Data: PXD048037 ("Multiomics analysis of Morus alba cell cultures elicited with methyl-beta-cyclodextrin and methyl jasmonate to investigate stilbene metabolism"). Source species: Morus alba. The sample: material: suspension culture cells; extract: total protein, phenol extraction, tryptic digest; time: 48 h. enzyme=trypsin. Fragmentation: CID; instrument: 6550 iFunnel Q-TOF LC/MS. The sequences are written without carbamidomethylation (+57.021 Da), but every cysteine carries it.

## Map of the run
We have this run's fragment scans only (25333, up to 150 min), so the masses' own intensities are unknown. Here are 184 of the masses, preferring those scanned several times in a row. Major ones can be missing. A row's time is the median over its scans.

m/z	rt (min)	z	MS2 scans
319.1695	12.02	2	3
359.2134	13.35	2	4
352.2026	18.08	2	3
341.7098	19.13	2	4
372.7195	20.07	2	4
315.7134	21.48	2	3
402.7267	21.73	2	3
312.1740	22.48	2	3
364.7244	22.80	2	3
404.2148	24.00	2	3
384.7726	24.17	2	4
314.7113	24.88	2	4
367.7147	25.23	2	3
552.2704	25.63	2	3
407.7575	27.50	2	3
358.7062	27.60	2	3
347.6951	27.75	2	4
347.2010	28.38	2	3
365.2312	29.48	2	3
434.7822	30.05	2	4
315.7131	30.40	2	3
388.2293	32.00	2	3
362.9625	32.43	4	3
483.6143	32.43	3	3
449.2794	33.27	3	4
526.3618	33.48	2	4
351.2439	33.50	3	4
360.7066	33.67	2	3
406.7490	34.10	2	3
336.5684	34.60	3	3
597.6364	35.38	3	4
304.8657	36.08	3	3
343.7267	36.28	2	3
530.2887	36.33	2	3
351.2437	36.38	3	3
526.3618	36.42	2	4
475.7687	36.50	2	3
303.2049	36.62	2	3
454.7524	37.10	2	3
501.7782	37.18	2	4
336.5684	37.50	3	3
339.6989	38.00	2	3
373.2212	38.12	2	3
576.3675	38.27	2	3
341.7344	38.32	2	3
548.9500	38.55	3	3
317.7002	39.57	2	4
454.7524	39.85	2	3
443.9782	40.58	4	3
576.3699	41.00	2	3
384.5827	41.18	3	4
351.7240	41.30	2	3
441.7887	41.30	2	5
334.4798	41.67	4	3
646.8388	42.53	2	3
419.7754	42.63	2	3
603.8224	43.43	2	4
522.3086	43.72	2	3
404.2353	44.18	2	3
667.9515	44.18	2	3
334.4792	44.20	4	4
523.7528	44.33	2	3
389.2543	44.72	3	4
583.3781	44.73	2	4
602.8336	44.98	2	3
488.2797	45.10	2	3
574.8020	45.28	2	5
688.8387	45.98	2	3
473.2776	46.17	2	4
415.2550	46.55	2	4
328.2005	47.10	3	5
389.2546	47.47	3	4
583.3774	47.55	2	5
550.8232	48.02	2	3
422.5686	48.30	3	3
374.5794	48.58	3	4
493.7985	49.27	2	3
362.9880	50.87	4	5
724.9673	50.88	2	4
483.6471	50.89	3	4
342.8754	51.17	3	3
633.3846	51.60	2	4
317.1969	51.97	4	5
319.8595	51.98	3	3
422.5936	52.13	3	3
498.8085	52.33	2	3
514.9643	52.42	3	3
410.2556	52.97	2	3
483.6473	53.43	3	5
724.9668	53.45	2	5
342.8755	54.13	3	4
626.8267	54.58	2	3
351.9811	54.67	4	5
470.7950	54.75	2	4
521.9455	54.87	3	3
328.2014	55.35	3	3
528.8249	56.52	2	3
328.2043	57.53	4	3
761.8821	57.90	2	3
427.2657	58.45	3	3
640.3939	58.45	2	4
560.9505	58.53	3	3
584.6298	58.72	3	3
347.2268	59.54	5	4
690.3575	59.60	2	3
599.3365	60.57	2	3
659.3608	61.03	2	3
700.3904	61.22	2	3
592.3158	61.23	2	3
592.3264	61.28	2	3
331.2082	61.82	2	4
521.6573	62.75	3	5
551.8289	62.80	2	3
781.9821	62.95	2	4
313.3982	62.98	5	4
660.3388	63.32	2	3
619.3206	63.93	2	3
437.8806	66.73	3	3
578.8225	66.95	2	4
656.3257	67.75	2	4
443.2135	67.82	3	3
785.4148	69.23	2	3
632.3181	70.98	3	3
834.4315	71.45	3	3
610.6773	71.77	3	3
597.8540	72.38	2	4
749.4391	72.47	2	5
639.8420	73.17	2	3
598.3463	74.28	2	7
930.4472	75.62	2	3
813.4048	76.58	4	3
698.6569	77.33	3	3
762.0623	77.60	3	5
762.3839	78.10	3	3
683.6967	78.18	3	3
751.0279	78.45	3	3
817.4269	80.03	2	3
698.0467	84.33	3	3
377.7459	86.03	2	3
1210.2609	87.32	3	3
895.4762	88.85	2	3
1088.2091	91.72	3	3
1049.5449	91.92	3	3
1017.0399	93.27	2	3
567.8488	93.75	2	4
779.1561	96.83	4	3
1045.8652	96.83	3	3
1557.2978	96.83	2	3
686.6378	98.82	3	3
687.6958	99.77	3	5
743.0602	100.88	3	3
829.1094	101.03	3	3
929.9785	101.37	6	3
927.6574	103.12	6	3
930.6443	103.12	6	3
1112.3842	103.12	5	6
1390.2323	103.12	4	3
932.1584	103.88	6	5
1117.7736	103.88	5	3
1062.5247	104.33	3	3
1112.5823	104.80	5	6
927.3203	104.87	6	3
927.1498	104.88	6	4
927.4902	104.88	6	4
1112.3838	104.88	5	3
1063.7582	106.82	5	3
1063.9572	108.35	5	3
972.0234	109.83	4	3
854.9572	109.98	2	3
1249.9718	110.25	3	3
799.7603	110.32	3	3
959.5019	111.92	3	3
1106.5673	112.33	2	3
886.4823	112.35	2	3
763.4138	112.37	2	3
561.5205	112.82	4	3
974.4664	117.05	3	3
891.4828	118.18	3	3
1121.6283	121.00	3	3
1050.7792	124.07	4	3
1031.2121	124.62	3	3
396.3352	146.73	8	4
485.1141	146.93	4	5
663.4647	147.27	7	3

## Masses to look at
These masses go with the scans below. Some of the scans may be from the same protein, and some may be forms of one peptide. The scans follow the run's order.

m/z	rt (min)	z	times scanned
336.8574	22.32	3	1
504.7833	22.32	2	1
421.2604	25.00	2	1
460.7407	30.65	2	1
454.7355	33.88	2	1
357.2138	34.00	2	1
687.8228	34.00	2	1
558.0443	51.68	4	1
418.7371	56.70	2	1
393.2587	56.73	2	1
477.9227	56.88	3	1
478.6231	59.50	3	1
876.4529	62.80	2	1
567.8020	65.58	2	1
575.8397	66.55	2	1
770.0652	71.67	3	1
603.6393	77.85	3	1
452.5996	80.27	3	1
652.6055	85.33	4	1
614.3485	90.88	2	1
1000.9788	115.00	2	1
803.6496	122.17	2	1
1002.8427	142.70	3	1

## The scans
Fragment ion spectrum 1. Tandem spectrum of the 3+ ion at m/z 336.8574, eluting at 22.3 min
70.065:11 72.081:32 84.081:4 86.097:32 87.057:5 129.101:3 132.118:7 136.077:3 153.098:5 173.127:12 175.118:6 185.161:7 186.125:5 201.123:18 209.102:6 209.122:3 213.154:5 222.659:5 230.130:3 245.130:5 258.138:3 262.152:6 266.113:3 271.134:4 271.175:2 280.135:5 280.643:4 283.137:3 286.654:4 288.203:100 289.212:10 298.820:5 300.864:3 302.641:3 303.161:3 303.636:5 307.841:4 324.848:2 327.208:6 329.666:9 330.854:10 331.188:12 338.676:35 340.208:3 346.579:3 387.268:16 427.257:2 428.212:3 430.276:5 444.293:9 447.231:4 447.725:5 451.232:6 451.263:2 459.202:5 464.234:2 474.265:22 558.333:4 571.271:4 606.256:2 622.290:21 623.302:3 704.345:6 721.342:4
Matched peaks: y(1) (175.118), y(2) (288.203), y(3) (387.268), y(4) (444.293), y(5) (558.333), b(2) (209.102), b(4) (451.232), b(5) 2+ (283.137), b(6) (622.290), y(2)-NH3 (271.175), y(4)-NH3 (427.257), b(6)-H2O 2+ (302.641), p-H2O 3+ (330.854), imm(V) (72.081), imm(L/I) (86.097), p-H2O 3+ 13C (331.188)
Candidate: AHLENGVLR
Posterior probability: 0.99

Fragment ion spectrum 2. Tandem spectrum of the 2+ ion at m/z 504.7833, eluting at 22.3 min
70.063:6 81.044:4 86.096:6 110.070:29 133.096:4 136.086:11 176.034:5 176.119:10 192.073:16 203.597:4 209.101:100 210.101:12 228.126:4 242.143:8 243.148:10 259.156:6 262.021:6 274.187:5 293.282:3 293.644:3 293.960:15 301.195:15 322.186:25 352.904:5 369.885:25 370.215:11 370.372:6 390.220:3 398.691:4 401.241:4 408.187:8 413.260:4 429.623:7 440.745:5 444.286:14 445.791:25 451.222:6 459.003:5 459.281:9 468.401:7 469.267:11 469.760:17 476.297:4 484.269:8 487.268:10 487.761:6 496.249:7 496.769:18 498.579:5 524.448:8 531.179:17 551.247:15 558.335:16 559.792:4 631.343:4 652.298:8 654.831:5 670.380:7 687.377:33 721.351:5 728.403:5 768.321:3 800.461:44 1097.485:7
Same neutral mass as scan 1, in a different charge state and at about the same time. Recurring here: scan 1's b(2), b(4), y(4) and y(5).
Matched peaks: y(4) (444.286), y(5) (558.335), y(6) (687.377), y(7) (800.461), y(8) 2+ (469.267), b(2) (209.101), b(3) (322.186), b(4) (451.222), b(7) (721.351), imm(L/I) (86.096), imm(H) (110.070)
Candidate: AHLENGVLR
Posterior probability: 0.99

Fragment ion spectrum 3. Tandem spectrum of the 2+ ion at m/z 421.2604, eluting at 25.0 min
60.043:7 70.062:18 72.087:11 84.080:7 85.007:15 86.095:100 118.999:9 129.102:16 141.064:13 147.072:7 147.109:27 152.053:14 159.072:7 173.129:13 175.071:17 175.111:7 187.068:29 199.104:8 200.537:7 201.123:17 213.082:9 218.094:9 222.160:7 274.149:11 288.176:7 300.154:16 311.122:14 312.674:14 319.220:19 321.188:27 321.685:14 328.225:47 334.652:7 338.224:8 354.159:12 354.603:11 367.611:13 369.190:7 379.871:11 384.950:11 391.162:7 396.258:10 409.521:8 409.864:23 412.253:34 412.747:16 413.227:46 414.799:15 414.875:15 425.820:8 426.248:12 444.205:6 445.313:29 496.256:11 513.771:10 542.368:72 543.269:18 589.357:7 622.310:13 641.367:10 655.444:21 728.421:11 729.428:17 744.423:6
Matched peaks: y(4) (445.313), y(5) (542.368), y(6) (655.444), y(6) 2+ (328.225), b(2) (187.068), b(3) (300.154), y(1)-H2O (129.102), p-H2O 2+ (412.253), p-NH3 2+ (412.747), int PGLK (396.258), imm(P) (70.062), imm(K-NH3) (84.080), imm(L/I) (86.095)
Candidate: ADLPGLKK
Posterior probability: 0.80

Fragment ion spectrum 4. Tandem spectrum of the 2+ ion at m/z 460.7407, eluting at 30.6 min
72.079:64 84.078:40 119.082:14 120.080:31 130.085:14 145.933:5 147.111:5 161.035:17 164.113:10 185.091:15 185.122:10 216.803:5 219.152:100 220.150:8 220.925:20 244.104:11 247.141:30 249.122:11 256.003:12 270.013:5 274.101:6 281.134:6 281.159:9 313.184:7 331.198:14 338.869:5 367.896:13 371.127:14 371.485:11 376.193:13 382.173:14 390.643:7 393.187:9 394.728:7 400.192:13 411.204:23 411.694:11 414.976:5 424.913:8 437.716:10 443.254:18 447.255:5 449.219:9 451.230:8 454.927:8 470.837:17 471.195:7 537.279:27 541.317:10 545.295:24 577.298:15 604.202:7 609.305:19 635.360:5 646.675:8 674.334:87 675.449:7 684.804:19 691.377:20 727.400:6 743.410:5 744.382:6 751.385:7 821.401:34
Matched peaks: y(1) (147.111), y(3) (331.198), y(5) (545.295), y(6) (674.334), y(7) (821.401), y(7) 2+ (411.204), b(2) (247.141), b(3) (376.193), y(1)-NH3 (130.085), y(3)-H2O (313.184), a(2) (219.152), int PS (185.091), imm(V) (72.079), imm(F) (120.080)
Candidate: VFEVDPSK
Posterior probability: 0.95

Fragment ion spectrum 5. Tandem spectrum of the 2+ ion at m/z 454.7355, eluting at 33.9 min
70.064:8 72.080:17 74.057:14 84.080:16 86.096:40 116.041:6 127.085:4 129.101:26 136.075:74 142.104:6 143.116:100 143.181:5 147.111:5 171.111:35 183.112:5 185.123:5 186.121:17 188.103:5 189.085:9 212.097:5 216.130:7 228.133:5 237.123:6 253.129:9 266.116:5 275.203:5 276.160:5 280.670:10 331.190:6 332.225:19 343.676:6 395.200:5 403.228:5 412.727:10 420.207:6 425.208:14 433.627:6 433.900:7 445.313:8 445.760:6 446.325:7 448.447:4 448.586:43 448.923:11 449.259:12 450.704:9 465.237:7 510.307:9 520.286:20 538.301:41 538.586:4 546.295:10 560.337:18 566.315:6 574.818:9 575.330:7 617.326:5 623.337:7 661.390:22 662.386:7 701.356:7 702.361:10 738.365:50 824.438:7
Matched peaks: y(1) (147.111), y(2) (276.160), y(5) (623.337), y(6) (738.365), b(2) (171.111), y(1)-H2O (129.101), a(2) (143.116), imm(V) (72.080), imm(K-NH3) (84.080)
Candidate: AVDFTVEK
Posterior probability: 0.90

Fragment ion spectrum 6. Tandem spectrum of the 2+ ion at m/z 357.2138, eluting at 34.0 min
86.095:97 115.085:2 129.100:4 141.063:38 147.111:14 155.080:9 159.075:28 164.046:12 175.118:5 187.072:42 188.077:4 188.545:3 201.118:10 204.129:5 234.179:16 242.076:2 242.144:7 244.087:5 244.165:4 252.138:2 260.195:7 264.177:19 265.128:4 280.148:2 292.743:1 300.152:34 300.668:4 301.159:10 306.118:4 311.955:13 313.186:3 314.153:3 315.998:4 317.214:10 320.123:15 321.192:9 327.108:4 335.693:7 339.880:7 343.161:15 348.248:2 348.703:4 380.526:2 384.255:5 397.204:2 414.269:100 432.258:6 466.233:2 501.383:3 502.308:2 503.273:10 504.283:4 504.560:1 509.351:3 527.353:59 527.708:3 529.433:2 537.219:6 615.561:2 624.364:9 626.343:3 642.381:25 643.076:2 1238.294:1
Matched peaks: y(1) (147.111), y(2) (260.195), y(3) (317.214), y(4) (414.269), y(5) (527.353), y(5) 2+ (264.177), y(6) (642.381), b(2) (187.072), b(3) (300.152), b(4) (397.204), y(1)-H2O (129.100), y(6)-H2O (624.364), y(6)-NH3 2+ (313.186), a(2) (159.075), p-NH3 2+ (348.703), int PG (155.080), imm(L/I) (86.095), b(2) 13C (188.077)
Candidate: ADLPGLK
Posterior probability: 0.99

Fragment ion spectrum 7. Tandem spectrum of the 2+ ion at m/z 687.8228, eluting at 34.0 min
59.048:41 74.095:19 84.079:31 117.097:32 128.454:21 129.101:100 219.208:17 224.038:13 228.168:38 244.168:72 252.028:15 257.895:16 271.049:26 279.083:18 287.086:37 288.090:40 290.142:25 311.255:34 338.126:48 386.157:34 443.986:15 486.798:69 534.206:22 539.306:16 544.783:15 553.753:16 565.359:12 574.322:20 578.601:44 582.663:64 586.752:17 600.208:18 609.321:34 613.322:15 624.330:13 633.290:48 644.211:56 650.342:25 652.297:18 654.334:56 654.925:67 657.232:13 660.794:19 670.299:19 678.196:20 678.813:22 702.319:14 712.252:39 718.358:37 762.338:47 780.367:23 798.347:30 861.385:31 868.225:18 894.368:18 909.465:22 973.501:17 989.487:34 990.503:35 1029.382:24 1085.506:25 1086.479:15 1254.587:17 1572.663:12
Matched peaks: y(2) (290.142), y(4) (534.206), y(5) (633.290), y(6) (762.338), y(7) (861.385), y(8) (989.487), y(9) 2+ (544.783), b(2) (287.086), b(3) (386.157), b(5) (613.322), b(9) (1085.506), p-H2O 2+ (678.813)
Candidate: (fo)-EEVKVEVEDDR
Posterior probability: 0.75

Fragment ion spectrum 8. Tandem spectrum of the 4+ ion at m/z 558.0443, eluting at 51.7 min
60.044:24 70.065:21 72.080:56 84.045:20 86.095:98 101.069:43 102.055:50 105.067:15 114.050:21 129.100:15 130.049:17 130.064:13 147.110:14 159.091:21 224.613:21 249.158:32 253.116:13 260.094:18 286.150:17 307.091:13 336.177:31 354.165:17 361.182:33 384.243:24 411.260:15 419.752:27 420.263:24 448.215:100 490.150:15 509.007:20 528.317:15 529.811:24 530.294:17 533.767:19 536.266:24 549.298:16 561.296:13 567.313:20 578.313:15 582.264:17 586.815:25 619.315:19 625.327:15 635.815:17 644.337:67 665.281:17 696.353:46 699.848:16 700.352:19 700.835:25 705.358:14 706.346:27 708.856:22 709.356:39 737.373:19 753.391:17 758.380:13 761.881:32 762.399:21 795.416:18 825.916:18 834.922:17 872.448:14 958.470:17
Matched peaks: y(3) (361.182), y(4) (448.215), y(4) 2+ (224.613), y(5) (561.296), y(10) 2+ (586.815), y(11) 2+ (644.337), y(12) 2+ (708.856), y(13) 2+ (758.380), y(15) 2+ (872.448), b(14) 2+ (834.922), y(2)-H2O (286.150), y(6)-H2O 2+ (336.177), y(10)-NH3 2+ (578.313), y(11)-NH3 2+ (635.815), y(12)-H2O 2+ (699.848), y(12)-NH3 2+ (700.352), b(5)-H2O (567.313), b(6)-H2O (696.353), b(7)-H2O (795.416), b(12)-H2O 2+ (705.358), b(13)-H2O 2+ (761.881), b(14)-H2O 2+ (825.916), a(1) (102.055), imm(S) (60.044), imm(V) (72.080), imm(E-H2O) (84.045), imm(L/I) (86.095)
Candidate: EEVKVEVEDDRVLQISGER
Posterior probability: 0.90

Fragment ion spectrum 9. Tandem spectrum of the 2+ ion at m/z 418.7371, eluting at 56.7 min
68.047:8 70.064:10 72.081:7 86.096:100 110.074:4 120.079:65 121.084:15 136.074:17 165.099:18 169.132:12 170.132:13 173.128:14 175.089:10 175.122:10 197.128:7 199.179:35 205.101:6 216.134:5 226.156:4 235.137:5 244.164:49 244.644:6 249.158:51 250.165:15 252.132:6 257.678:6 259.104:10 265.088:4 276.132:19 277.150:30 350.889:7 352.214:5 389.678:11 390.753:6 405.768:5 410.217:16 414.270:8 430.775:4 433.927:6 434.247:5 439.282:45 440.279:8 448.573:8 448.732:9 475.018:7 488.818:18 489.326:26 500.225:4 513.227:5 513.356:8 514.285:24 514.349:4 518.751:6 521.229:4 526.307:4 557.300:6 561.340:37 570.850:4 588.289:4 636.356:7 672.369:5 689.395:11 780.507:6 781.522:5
Matched peaks: y(2) (244.164), y(4) (414.270), y(5) (561.340), y(6) (689.395), b(2) (276.132), y(2)-H2O (226.156), y(6)-NH3 (672.369), b(2)-NH3 (259.104), p-NH3 2+ (410.217), imm(P) (70.064), imm(L/I) (86.096), imm(F) (120.079), imm(F) 13C (121.084)
Candidate: FQFGIPK
Posterior probability: 0.95

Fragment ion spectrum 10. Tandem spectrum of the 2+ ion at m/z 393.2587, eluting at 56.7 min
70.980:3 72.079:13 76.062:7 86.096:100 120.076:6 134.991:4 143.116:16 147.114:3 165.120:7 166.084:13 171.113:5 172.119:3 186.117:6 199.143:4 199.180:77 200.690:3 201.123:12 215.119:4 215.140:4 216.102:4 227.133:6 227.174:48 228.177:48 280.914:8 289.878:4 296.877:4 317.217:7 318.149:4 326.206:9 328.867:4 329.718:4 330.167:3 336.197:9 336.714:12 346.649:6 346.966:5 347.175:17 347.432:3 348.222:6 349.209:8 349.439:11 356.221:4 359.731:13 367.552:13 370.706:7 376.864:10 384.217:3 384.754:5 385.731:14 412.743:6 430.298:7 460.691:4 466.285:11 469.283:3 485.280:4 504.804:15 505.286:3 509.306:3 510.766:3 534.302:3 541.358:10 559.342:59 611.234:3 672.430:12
Matched peaks: y(1) (147.114), y(3) (317.217), y(4) (430.298), y(5) (559.342), y(6) (672.430), y(6) 2+ (336.714), b(2) (227.174), b(3) (356.221), a(2) (199.180), p-NH3 2+ (384.754), int AV-CO (143.116), int AV (171.113), imm(V) (72.079), imm(L/I) (86.096)
Candidate: ILELAVK
Posterior probability: 0.30

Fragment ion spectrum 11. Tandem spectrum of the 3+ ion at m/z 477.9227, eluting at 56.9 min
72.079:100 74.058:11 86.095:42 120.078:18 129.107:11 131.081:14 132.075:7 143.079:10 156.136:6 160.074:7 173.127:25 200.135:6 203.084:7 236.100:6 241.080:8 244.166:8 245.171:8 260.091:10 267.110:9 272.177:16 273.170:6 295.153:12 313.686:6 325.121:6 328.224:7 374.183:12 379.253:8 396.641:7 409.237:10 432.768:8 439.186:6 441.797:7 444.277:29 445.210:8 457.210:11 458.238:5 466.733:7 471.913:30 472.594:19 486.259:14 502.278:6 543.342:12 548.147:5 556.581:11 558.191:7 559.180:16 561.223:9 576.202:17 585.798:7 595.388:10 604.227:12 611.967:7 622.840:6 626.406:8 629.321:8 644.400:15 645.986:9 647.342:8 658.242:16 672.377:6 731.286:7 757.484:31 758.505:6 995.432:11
Matched peaks: y(1) 2+ (74.058), y(2) (244.166), y(4) (444.277), y(5) (543.342), y(5) 2+ (272.177), y(6) (644.400), y(7) (757.484), b(6) (576.202), b(6)-H2O (558.191), b(6)-NH3 (559.180), b(7)-NH3 (658.242), a(2) (131.081), p-H2O 3+ (471.913), imm(V) (72.079), imm(L/I) (86.095)
Candidate: ASMDNGVLTVTVPK
Posterior probability: 0.90

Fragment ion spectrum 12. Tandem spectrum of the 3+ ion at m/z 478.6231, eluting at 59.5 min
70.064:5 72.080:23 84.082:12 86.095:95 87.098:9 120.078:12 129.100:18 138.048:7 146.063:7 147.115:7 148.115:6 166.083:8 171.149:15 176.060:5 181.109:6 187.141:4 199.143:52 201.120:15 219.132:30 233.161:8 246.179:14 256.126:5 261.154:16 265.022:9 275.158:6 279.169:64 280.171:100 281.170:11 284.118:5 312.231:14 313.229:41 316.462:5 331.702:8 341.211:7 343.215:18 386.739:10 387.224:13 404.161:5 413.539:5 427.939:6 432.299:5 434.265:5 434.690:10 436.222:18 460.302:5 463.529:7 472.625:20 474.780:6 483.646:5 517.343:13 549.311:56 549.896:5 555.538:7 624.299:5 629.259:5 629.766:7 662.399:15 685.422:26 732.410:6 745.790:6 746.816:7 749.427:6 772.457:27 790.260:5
Matched peaks: y(1) (147.115), y(5) (517.343), y(7) (685.422), y(7) 2+ (343.215), y(8) (772.457), y(8) 2+ (386.739), b(4) (436.222), b(5) (549.311), b(5) 2+ (275.158), b(6) (662.399), b(6) 2+ (331.702), b(7) (749.427), y(1)-H2O (129.100), y(2)-NH3 (201.120), y(9)-H2O 2+ (434.265), b(7)-NH3 (732.410), a(2) (181.109), a(3) (280.171), p-H2O 3+ (472.625), imm(P) (70.064), imm(V) (72.080), imm(K-NH3) (84.082), imm(L/I) (86.095), imm(L/I) 13C (87.098)
Candidate: HAVQLLSPASIVAK
Posterior probability: 0.90

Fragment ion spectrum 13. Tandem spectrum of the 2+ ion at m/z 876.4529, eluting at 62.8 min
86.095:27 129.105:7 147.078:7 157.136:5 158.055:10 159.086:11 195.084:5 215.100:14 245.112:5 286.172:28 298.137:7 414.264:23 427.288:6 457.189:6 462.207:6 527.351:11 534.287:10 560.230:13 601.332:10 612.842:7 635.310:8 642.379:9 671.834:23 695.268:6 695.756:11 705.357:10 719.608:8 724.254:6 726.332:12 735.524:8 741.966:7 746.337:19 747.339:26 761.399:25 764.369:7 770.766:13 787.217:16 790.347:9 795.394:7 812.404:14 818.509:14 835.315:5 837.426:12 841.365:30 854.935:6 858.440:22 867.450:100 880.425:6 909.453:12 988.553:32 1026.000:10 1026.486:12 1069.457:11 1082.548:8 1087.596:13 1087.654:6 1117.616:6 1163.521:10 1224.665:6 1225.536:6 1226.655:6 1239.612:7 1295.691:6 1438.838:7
Relative to scan 6, the neutral mass is about 1038.48 Da heavier. Shared peaks include scan 6's y(4), y(5) and y(6). Moved by the same mass: that scan's b(2) to 1225.536 (b(11) here).
Matched peaks: y(4) (414.264), y(5) (527.351), y(6) (642.379), y(9) (988.553), y(10) (1087.596), y(11) (1224.665), y(11) 2+ (612.842), y(12) (1295.691), y(14) 2+ (761.399), b(4) (457.189), b(7) (764.369), b(11) (1225.536), b(7)-H2O (746.337), p-H2O 2+ (867.450), int PEA (298.137), imm(L/I) (86.095)
Candidate: ETPEAHVFQADLPGLK
Posterior probability: 0.99

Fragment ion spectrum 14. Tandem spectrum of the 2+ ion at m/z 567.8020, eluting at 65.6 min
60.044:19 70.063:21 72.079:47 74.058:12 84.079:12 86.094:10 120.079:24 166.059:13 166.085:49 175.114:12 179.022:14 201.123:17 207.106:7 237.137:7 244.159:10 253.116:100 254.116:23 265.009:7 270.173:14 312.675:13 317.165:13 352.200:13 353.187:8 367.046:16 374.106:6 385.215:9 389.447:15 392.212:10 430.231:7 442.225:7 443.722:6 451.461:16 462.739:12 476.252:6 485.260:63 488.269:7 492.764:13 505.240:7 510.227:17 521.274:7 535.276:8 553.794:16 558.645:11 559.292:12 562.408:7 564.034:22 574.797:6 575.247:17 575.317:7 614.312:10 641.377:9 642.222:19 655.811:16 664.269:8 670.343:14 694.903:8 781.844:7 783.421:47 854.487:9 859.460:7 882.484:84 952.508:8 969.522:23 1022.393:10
Matched peaks: y(1) (166.085), y(2) (253.116), b(3) (385.215), b(6) (670.343), b(7) (783.421), b(7) 2+ (392.212), b(8) (882.484), b(9) (969.522), b(9) 2+ (485.260), b(9)-NH3 (952.508), b(9)-H2O 2+ (476.252), a(2) (201.123), a(8) (854.487), p-NH3 2+ (559.292), int RPMG (442.225), imm(S) (60.044), imm(P) (70.063), imm(V) (72.079), imm(L/I) (86.094), imm(F) (120.079)
Candidate: IDRPMGIVSF
Posterior probability: 0.95

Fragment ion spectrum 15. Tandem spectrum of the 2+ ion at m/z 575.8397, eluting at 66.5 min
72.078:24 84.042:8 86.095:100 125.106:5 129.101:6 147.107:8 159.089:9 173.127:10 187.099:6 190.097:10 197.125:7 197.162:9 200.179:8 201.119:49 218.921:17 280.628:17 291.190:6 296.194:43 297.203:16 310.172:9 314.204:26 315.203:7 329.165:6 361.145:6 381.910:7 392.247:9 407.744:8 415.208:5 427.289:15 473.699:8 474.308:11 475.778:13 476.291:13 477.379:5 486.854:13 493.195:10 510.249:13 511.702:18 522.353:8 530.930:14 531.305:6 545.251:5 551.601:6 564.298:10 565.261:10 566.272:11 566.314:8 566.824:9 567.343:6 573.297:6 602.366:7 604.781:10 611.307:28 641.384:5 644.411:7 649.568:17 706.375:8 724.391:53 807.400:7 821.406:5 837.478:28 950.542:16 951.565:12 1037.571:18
Matched peaks: y(2) (310.172), y(4) (510.249), y(5) (611.307), y(6) (724.391), y(7) (837.478), y(8) (950.542), y(8) 2+ (475.778), y(9) (1037.571), b(2) (201.119), b(3) (314.204), b(4) (427.289), y(1)-H2O (129.101), y(6)-H2O (706.375), b(3)-H2O (296.194), b(5)-H2O (522.353), a(2) (173.127), p-H2O 2+ (566.824), imm(E-H2O) (84.042), imm(L/I) (86.095)
Candidate: LSLLITEAYK
Posterior probability: 0.99

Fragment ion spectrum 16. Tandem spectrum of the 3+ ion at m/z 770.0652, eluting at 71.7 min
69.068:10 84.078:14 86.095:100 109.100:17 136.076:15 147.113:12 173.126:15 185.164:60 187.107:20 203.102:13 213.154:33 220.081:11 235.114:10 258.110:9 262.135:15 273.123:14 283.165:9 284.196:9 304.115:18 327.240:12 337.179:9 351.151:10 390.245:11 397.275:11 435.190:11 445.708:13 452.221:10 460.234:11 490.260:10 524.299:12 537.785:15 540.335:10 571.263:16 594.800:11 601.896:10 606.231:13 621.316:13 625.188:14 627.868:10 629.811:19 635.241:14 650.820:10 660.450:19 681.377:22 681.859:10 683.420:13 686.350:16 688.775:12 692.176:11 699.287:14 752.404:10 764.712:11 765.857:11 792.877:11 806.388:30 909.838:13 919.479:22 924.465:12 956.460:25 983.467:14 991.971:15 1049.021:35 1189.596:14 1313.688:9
Matched peaks: y(1) (147.113), y(2) (262.135), y(7) (806.388), y(8) (919.479), y(8) 2+ (460.234), y(17) 2+ (956.460), y(18) 2+ (991.971), b(2) (213.154), b(4) (397.275), b(11) (1189.596), y(11)-H2O 2+ (594.800), y(18)-NH3 2+ (983.467), b(12)-H2O 2+ (629.811), b(13)-H2O 2+ (686.350), a(2) (185.164), int VLA (284.196), imm(L/I) (86.095)
Candidate: LVLAPHDPMQSSLLNSTLEDK
Posterior probability: 0.70

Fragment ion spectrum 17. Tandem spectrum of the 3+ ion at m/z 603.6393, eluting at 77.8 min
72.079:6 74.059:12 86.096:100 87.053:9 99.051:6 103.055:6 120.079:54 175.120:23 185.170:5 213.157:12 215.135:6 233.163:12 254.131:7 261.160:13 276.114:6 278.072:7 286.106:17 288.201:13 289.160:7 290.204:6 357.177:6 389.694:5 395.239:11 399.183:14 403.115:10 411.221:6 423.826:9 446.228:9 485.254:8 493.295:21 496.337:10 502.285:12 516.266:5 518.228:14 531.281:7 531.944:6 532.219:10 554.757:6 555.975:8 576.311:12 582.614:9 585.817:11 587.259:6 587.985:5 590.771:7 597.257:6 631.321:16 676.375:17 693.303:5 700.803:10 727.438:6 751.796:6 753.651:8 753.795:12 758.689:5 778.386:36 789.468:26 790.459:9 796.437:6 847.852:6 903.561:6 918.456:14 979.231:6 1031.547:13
Matched peaks: y(1) (175.120), y(2) (289.160), y(4) (518.228), y(5) (631.321), y(6) (778.386), y(6) 2+ (389.694), b(2) (261.160), b(8) (918.456), b(9) (1031.547), b(9) 2+ (516.266), a(2) (233.163), imm(L/I) (86.096), imm(F) (120.079)
Candidate: LFDKDLDAIFLNDNR
Posterior probability: 0.90

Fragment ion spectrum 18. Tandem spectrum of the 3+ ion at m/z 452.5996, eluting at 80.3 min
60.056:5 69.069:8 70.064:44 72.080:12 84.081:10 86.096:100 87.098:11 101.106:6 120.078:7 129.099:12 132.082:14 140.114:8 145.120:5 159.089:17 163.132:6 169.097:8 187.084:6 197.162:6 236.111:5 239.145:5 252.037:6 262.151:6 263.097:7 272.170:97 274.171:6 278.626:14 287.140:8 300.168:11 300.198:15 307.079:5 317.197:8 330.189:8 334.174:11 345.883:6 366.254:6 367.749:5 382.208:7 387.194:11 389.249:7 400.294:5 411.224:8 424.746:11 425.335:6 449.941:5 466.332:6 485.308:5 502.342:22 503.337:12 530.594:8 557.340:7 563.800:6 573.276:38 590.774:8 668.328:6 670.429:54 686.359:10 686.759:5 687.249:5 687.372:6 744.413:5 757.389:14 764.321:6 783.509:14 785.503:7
Matched peaks: y(2) (272.170), y(3) (387.194), y(4) (573.276), y(4) 2+ (287.140), y(5) (686.359), y(6) (757.389), b(3) (389.249), b(4) (502.342), b(5) 2+ (300.198), b(6) (670.429), b(7) (783.509), b(8) 2+ (485.308), y(4)-NH3 2+ (278.626), a(1) (101.106), int PA (169.097), int IW (300.168), imm(P) (70.064), imm(K-NH3) (84.081), imm(L/I) (86.096), imm(F) (120.078), imm(W) (159.089), imm(L/I) 13C (87.098)
Candidate: KFLLPAIWDPR
Posterior probability: 0.99

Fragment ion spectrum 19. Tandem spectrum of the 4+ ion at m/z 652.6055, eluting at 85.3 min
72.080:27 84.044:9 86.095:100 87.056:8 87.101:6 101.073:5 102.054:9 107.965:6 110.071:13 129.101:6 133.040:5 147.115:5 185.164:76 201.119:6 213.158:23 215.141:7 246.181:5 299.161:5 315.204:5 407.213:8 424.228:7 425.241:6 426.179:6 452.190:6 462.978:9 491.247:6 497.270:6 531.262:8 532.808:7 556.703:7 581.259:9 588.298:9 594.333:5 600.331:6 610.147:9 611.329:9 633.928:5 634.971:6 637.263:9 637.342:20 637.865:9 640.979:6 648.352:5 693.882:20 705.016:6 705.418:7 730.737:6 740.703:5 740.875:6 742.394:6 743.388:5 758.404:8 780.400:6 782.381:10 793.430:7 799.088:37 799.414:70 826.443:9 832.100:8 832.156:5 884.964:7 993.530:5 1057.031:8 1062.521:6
Matched peaks: y(1) (147.115), y(5) (594.333), y(9) 2+ (531.262), y(11) 2+ (637.342), y(12) 2+ (693.882), y(13) 2+ (758.404), y(20) 3+ (742.394), y(22) 3+ (799.088), y(23) 3+ (832.100), b(2) (213.158), b(8) 2+ (425.241), b(10) (993.530), b(10) 2+ (497.270), b(12) 2+ (611.329), y(1)-H2O (129.101), y(14)-NH3 2+ (799.414), a(2) (185.164), p-NH3 4+ (648.352), imm(V) (72.080), imm(E-H2O) (84.044), imm(L/I) (86.095), imm(E) (102.054), imm(H) (110.071)
Candidate: LVGLLHDTGSVEIVILCHGFQATK
Posterior probability: 0.90

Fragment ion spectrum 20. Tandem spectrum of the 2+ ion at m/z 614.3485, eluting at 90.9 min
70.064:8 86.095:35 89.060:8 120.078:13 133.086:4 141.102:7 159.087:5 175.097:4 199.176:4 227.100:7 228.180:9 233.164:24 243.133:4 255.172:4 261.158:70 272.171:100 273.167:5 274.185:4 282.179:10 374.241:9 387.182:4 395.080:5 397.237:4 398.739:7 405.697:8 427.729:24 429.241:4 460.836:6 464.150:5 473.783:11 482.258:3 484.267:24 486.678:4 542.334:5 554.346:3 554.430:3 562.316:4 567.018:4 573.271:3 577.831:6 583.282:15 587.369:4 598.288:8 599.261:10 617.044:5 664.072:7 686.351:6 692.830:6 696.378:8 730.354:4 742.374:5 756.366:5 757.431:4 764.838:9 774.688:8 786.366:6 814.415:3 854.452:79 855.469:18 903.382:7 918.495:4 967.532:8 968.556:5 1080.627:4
Relative to scan 18, the neutral mass is about 128.09 Da lighter. The peaks in common include scan 18's y(2), y(4) and y(5). Moved by the same mass: scan 18's b(3) to 261.158 (b(2) here), b(4) to 374.241 (b(3) here), b(6) to 542.334 (b(5) here).
Matched peaks: y(2) (272.171), y(4) (573.271), y(5) (686.351), y(7) (854.452), y(7) 2+ (427.729), y(8) (967.532), y(8) 2+ (484.267), y(9) (1080.627), b(2) (261.158), b(3) (374.241), b(5) (542.334), a(2) (233.164), int LPA (282.179), int PAIWD (583.282), imm(P) (70.064), imm(L/I) (86.095), imm(F) (120.078)
Candidate: FLLPAIWDPR
Posterior probability: 0.99

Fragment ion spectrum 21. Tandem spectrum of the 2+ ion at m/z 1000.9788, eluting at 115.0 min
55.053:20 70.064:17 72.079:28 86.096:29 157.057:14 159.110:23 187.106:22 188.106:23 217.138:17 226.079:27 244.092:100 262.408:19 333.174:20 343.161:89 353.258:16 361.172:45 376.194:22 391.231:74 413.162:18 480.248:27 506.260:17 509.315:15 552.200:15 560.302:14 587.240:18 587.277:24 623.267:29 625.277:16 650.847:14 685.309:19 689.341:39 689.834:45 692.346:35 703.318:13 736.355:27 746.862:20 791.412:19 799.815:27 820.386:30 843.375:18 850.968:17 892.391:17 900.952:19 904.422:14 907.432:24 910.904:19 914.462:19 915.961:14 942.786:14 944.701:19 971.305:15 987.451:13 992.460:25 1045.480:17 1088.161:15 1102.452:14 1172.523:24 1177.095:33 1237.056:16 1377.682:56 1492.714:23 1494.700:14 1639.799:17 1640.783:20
Matched peaks: y(3) (391.231), y(4) (506.260), y(5) (692.346), y(6) (791.412), y(11) 2+ (689.834), y(13) (1640.783), b(4) (361.172), b(6) (623.267), b(3)-H2O (244.092), b(4)-H2O (343.161), a(4) (333.174), p-NH3 2+ (992.460), imm(P) (70.064), imm(V) (72.079), imm(L/I) (86.096)
Candidate: SSSVFDPFS(fo)LDVWDPFK
Posterior probability: 0.35

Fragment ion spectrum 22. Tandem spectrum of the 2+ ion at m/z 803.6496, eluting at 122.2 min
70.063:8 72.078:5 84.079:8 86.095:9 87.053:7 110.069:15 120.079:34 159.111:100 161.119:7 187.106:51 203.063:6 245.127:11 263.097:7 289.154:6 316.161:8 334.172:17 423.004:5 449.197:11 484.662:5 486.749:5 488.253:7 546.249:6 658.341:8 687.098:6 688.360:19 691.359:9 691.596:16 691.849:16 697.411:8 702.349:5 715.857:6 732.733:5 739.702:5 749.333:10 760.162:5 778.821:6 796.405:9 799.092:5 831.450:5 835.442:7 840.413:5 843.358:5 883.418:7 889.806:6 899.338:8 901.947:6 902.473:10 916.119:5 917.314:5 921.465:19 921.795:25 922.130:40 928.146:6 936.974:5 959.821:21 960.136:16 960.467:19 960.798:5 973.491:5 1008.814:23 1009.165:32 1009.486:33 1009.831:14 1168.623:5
Matched peaks: nothing assigned
Candidate: unassigned

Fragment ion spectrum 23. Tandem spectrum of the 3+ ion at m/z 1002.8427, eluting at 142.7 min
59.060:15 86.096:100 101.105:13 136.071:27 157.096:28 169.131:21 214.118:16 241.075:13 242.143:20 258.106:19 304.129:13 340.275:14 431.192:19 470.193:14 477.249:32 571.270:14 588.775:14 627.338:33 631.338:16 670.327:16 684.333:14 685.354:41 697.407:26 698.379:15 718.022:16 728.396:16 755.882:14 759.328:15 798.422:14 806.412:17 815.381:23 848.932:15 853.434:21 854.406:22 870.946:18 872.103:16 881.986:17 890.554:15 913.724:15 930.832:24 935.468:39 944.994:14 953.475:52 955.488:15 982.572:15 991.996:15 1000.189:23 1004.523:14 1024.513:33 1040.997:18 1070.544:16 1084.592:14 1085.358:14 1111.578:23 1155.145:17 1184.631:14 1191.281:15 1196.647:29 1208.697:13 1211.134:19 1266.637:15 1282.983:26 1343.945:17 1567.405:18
Matched peaks: y(5) (477.249), y(8) (854.406), y(9) (953.475), y(10) (1024.513), y(12) (1266.637), b(6) (685.354), b(7) (798.422), b(9) (982.572), b(10) (1111.578), b(12) 2+ (627.338), b(16) 2+ (870.946), b(17) 2+ (935.468), b(18) 2+ (991.996), int AAD (258.106), int ADLM (431.192), imm(L/I) (86.096)
Candidate: IKEEQGLIAEAADLMQEIAVETFGAMAK
Posterior probability: 0.90

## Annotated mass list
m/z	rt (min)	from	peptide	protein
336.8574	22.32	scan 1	AHLENGVLR	SHSP domain-containing protein (W9QR81)
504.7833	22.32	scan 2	AHLENGVLR	SHSP domain-containing protein (W9QR81)
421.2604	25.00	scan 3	ADLPGLKK (uncertain)	SHSP domain-containing protein (W9QE87), if the peptide is right
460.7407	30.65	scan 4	VFEVDPSK	26S proteasome non-ATPase regulatory subunit 12 (W9RCH0)
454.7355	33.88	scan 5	AVDFTVEK	Xanthoxin dehydrogenase (W9RU72)
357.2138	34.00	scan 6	ADLPGLK	SHSP domain-containing protein (W9QE87)
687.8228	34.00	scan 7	(fo)-EEVKVEVEDDR (uncertain)	SHSP domain-containing protein (W9QE87), if the peptide is right
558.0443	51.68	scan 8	EEVKVEVEDDRVLQISGER	SHSP domain-containing protein (W9QE87)
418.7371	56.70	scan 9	FQFGIPK	Cell wall hydroxyproline-rich glycoprotein (W9S7U2)
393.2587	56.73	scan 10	ILELAVK (only a guess)	-
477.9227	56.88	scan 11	ASMDNGVLTVTVPK	SHSP domain-containing protein (W9QE87)
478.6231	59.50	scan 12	HAVQLLSPASIVAK	RuvB-like helicase (W9QZR4)
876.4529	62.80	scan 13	ETPEAHVFQADLPGLK	SHSP domain-containing protein (W9QE87)
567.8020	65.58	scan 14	IDRPMGIVSF	26S proteasome non-ATPase regulatory subunit 12 (W9RCH0)
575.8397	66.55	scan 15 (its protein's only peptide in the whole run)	LSLLITEAYK	Nucleoid-associated protein (W9RZY9) (rests on one peptide)
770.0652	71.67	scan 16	LVLAPHDPMQSSLLNSTLEDK (uncertain)	26S proteasome non-ATPase regulatory subunit 12 (W9RCH0), if the peptide is right
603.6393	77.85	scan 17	LFDKDLDAIFLNDNR	Cell wall hydroxyproline-rich glycoprotein (W9S7U2)
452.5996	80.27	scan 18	KFLLPAIWDPR	Protein EXORDIUM-like 2 (W9RFX2)
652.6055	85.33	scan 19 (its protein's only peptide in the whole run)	LVGLLHDTGSVEIVILCHGFQATK	Serine aminopeptidase S33 domain-containing protein (W9R611) (rests on one peptide)
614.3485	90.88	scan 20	FLLPAIWDPR	Protein EXORDIUM-like 2 (W9RFX2)
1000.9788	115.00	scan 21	SSSVFDPFS(fo)LDVWDPFK (only a guess)	SHSP domain-containing protein (W9QE87), if the peptide is right
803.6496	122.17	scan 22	unknown	-
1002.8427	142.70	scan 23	IKEEQGLIAEAADLMQEIAVETFGAMAK	26S proteasome non-ATPase regulatory subunit 12 (W9RCH0)

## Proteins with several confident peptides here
- Scans 4, 14 and 23: 3 peptides of 26S proteasome non-ATPase regulatory subunit 12 (L484_006712, W9RCH0, Morus notabilis). These scans cover residues 119-146, 180-187 and 389-398 of its 442 residues. Scan 16 may belong here too.
- Scans 6, 8, 11 and 13: 4 peptides of SHSP domain-containing protein (L484_006026, W9QE87, Morus notabilis). These scans cover residues 55-70, 72-90 and 128-141 of its 156 residues. Scans 3, 7 and 21 may belong here too.
- Scans 9 and 17: 2 peptides of Cell wall hydroxyproline-rich glycoprotein (L484_024423, W9S7U2, Morus notabilis). These scans cover residues 190-211 of its 789 residues.
- Scans 18 and 20: 2 peptides of Protein EXORDIUM-like 2 (L484_012733, W9RFX2, Morus notabilis). These scans cover residues 276-286 of its 294 residues.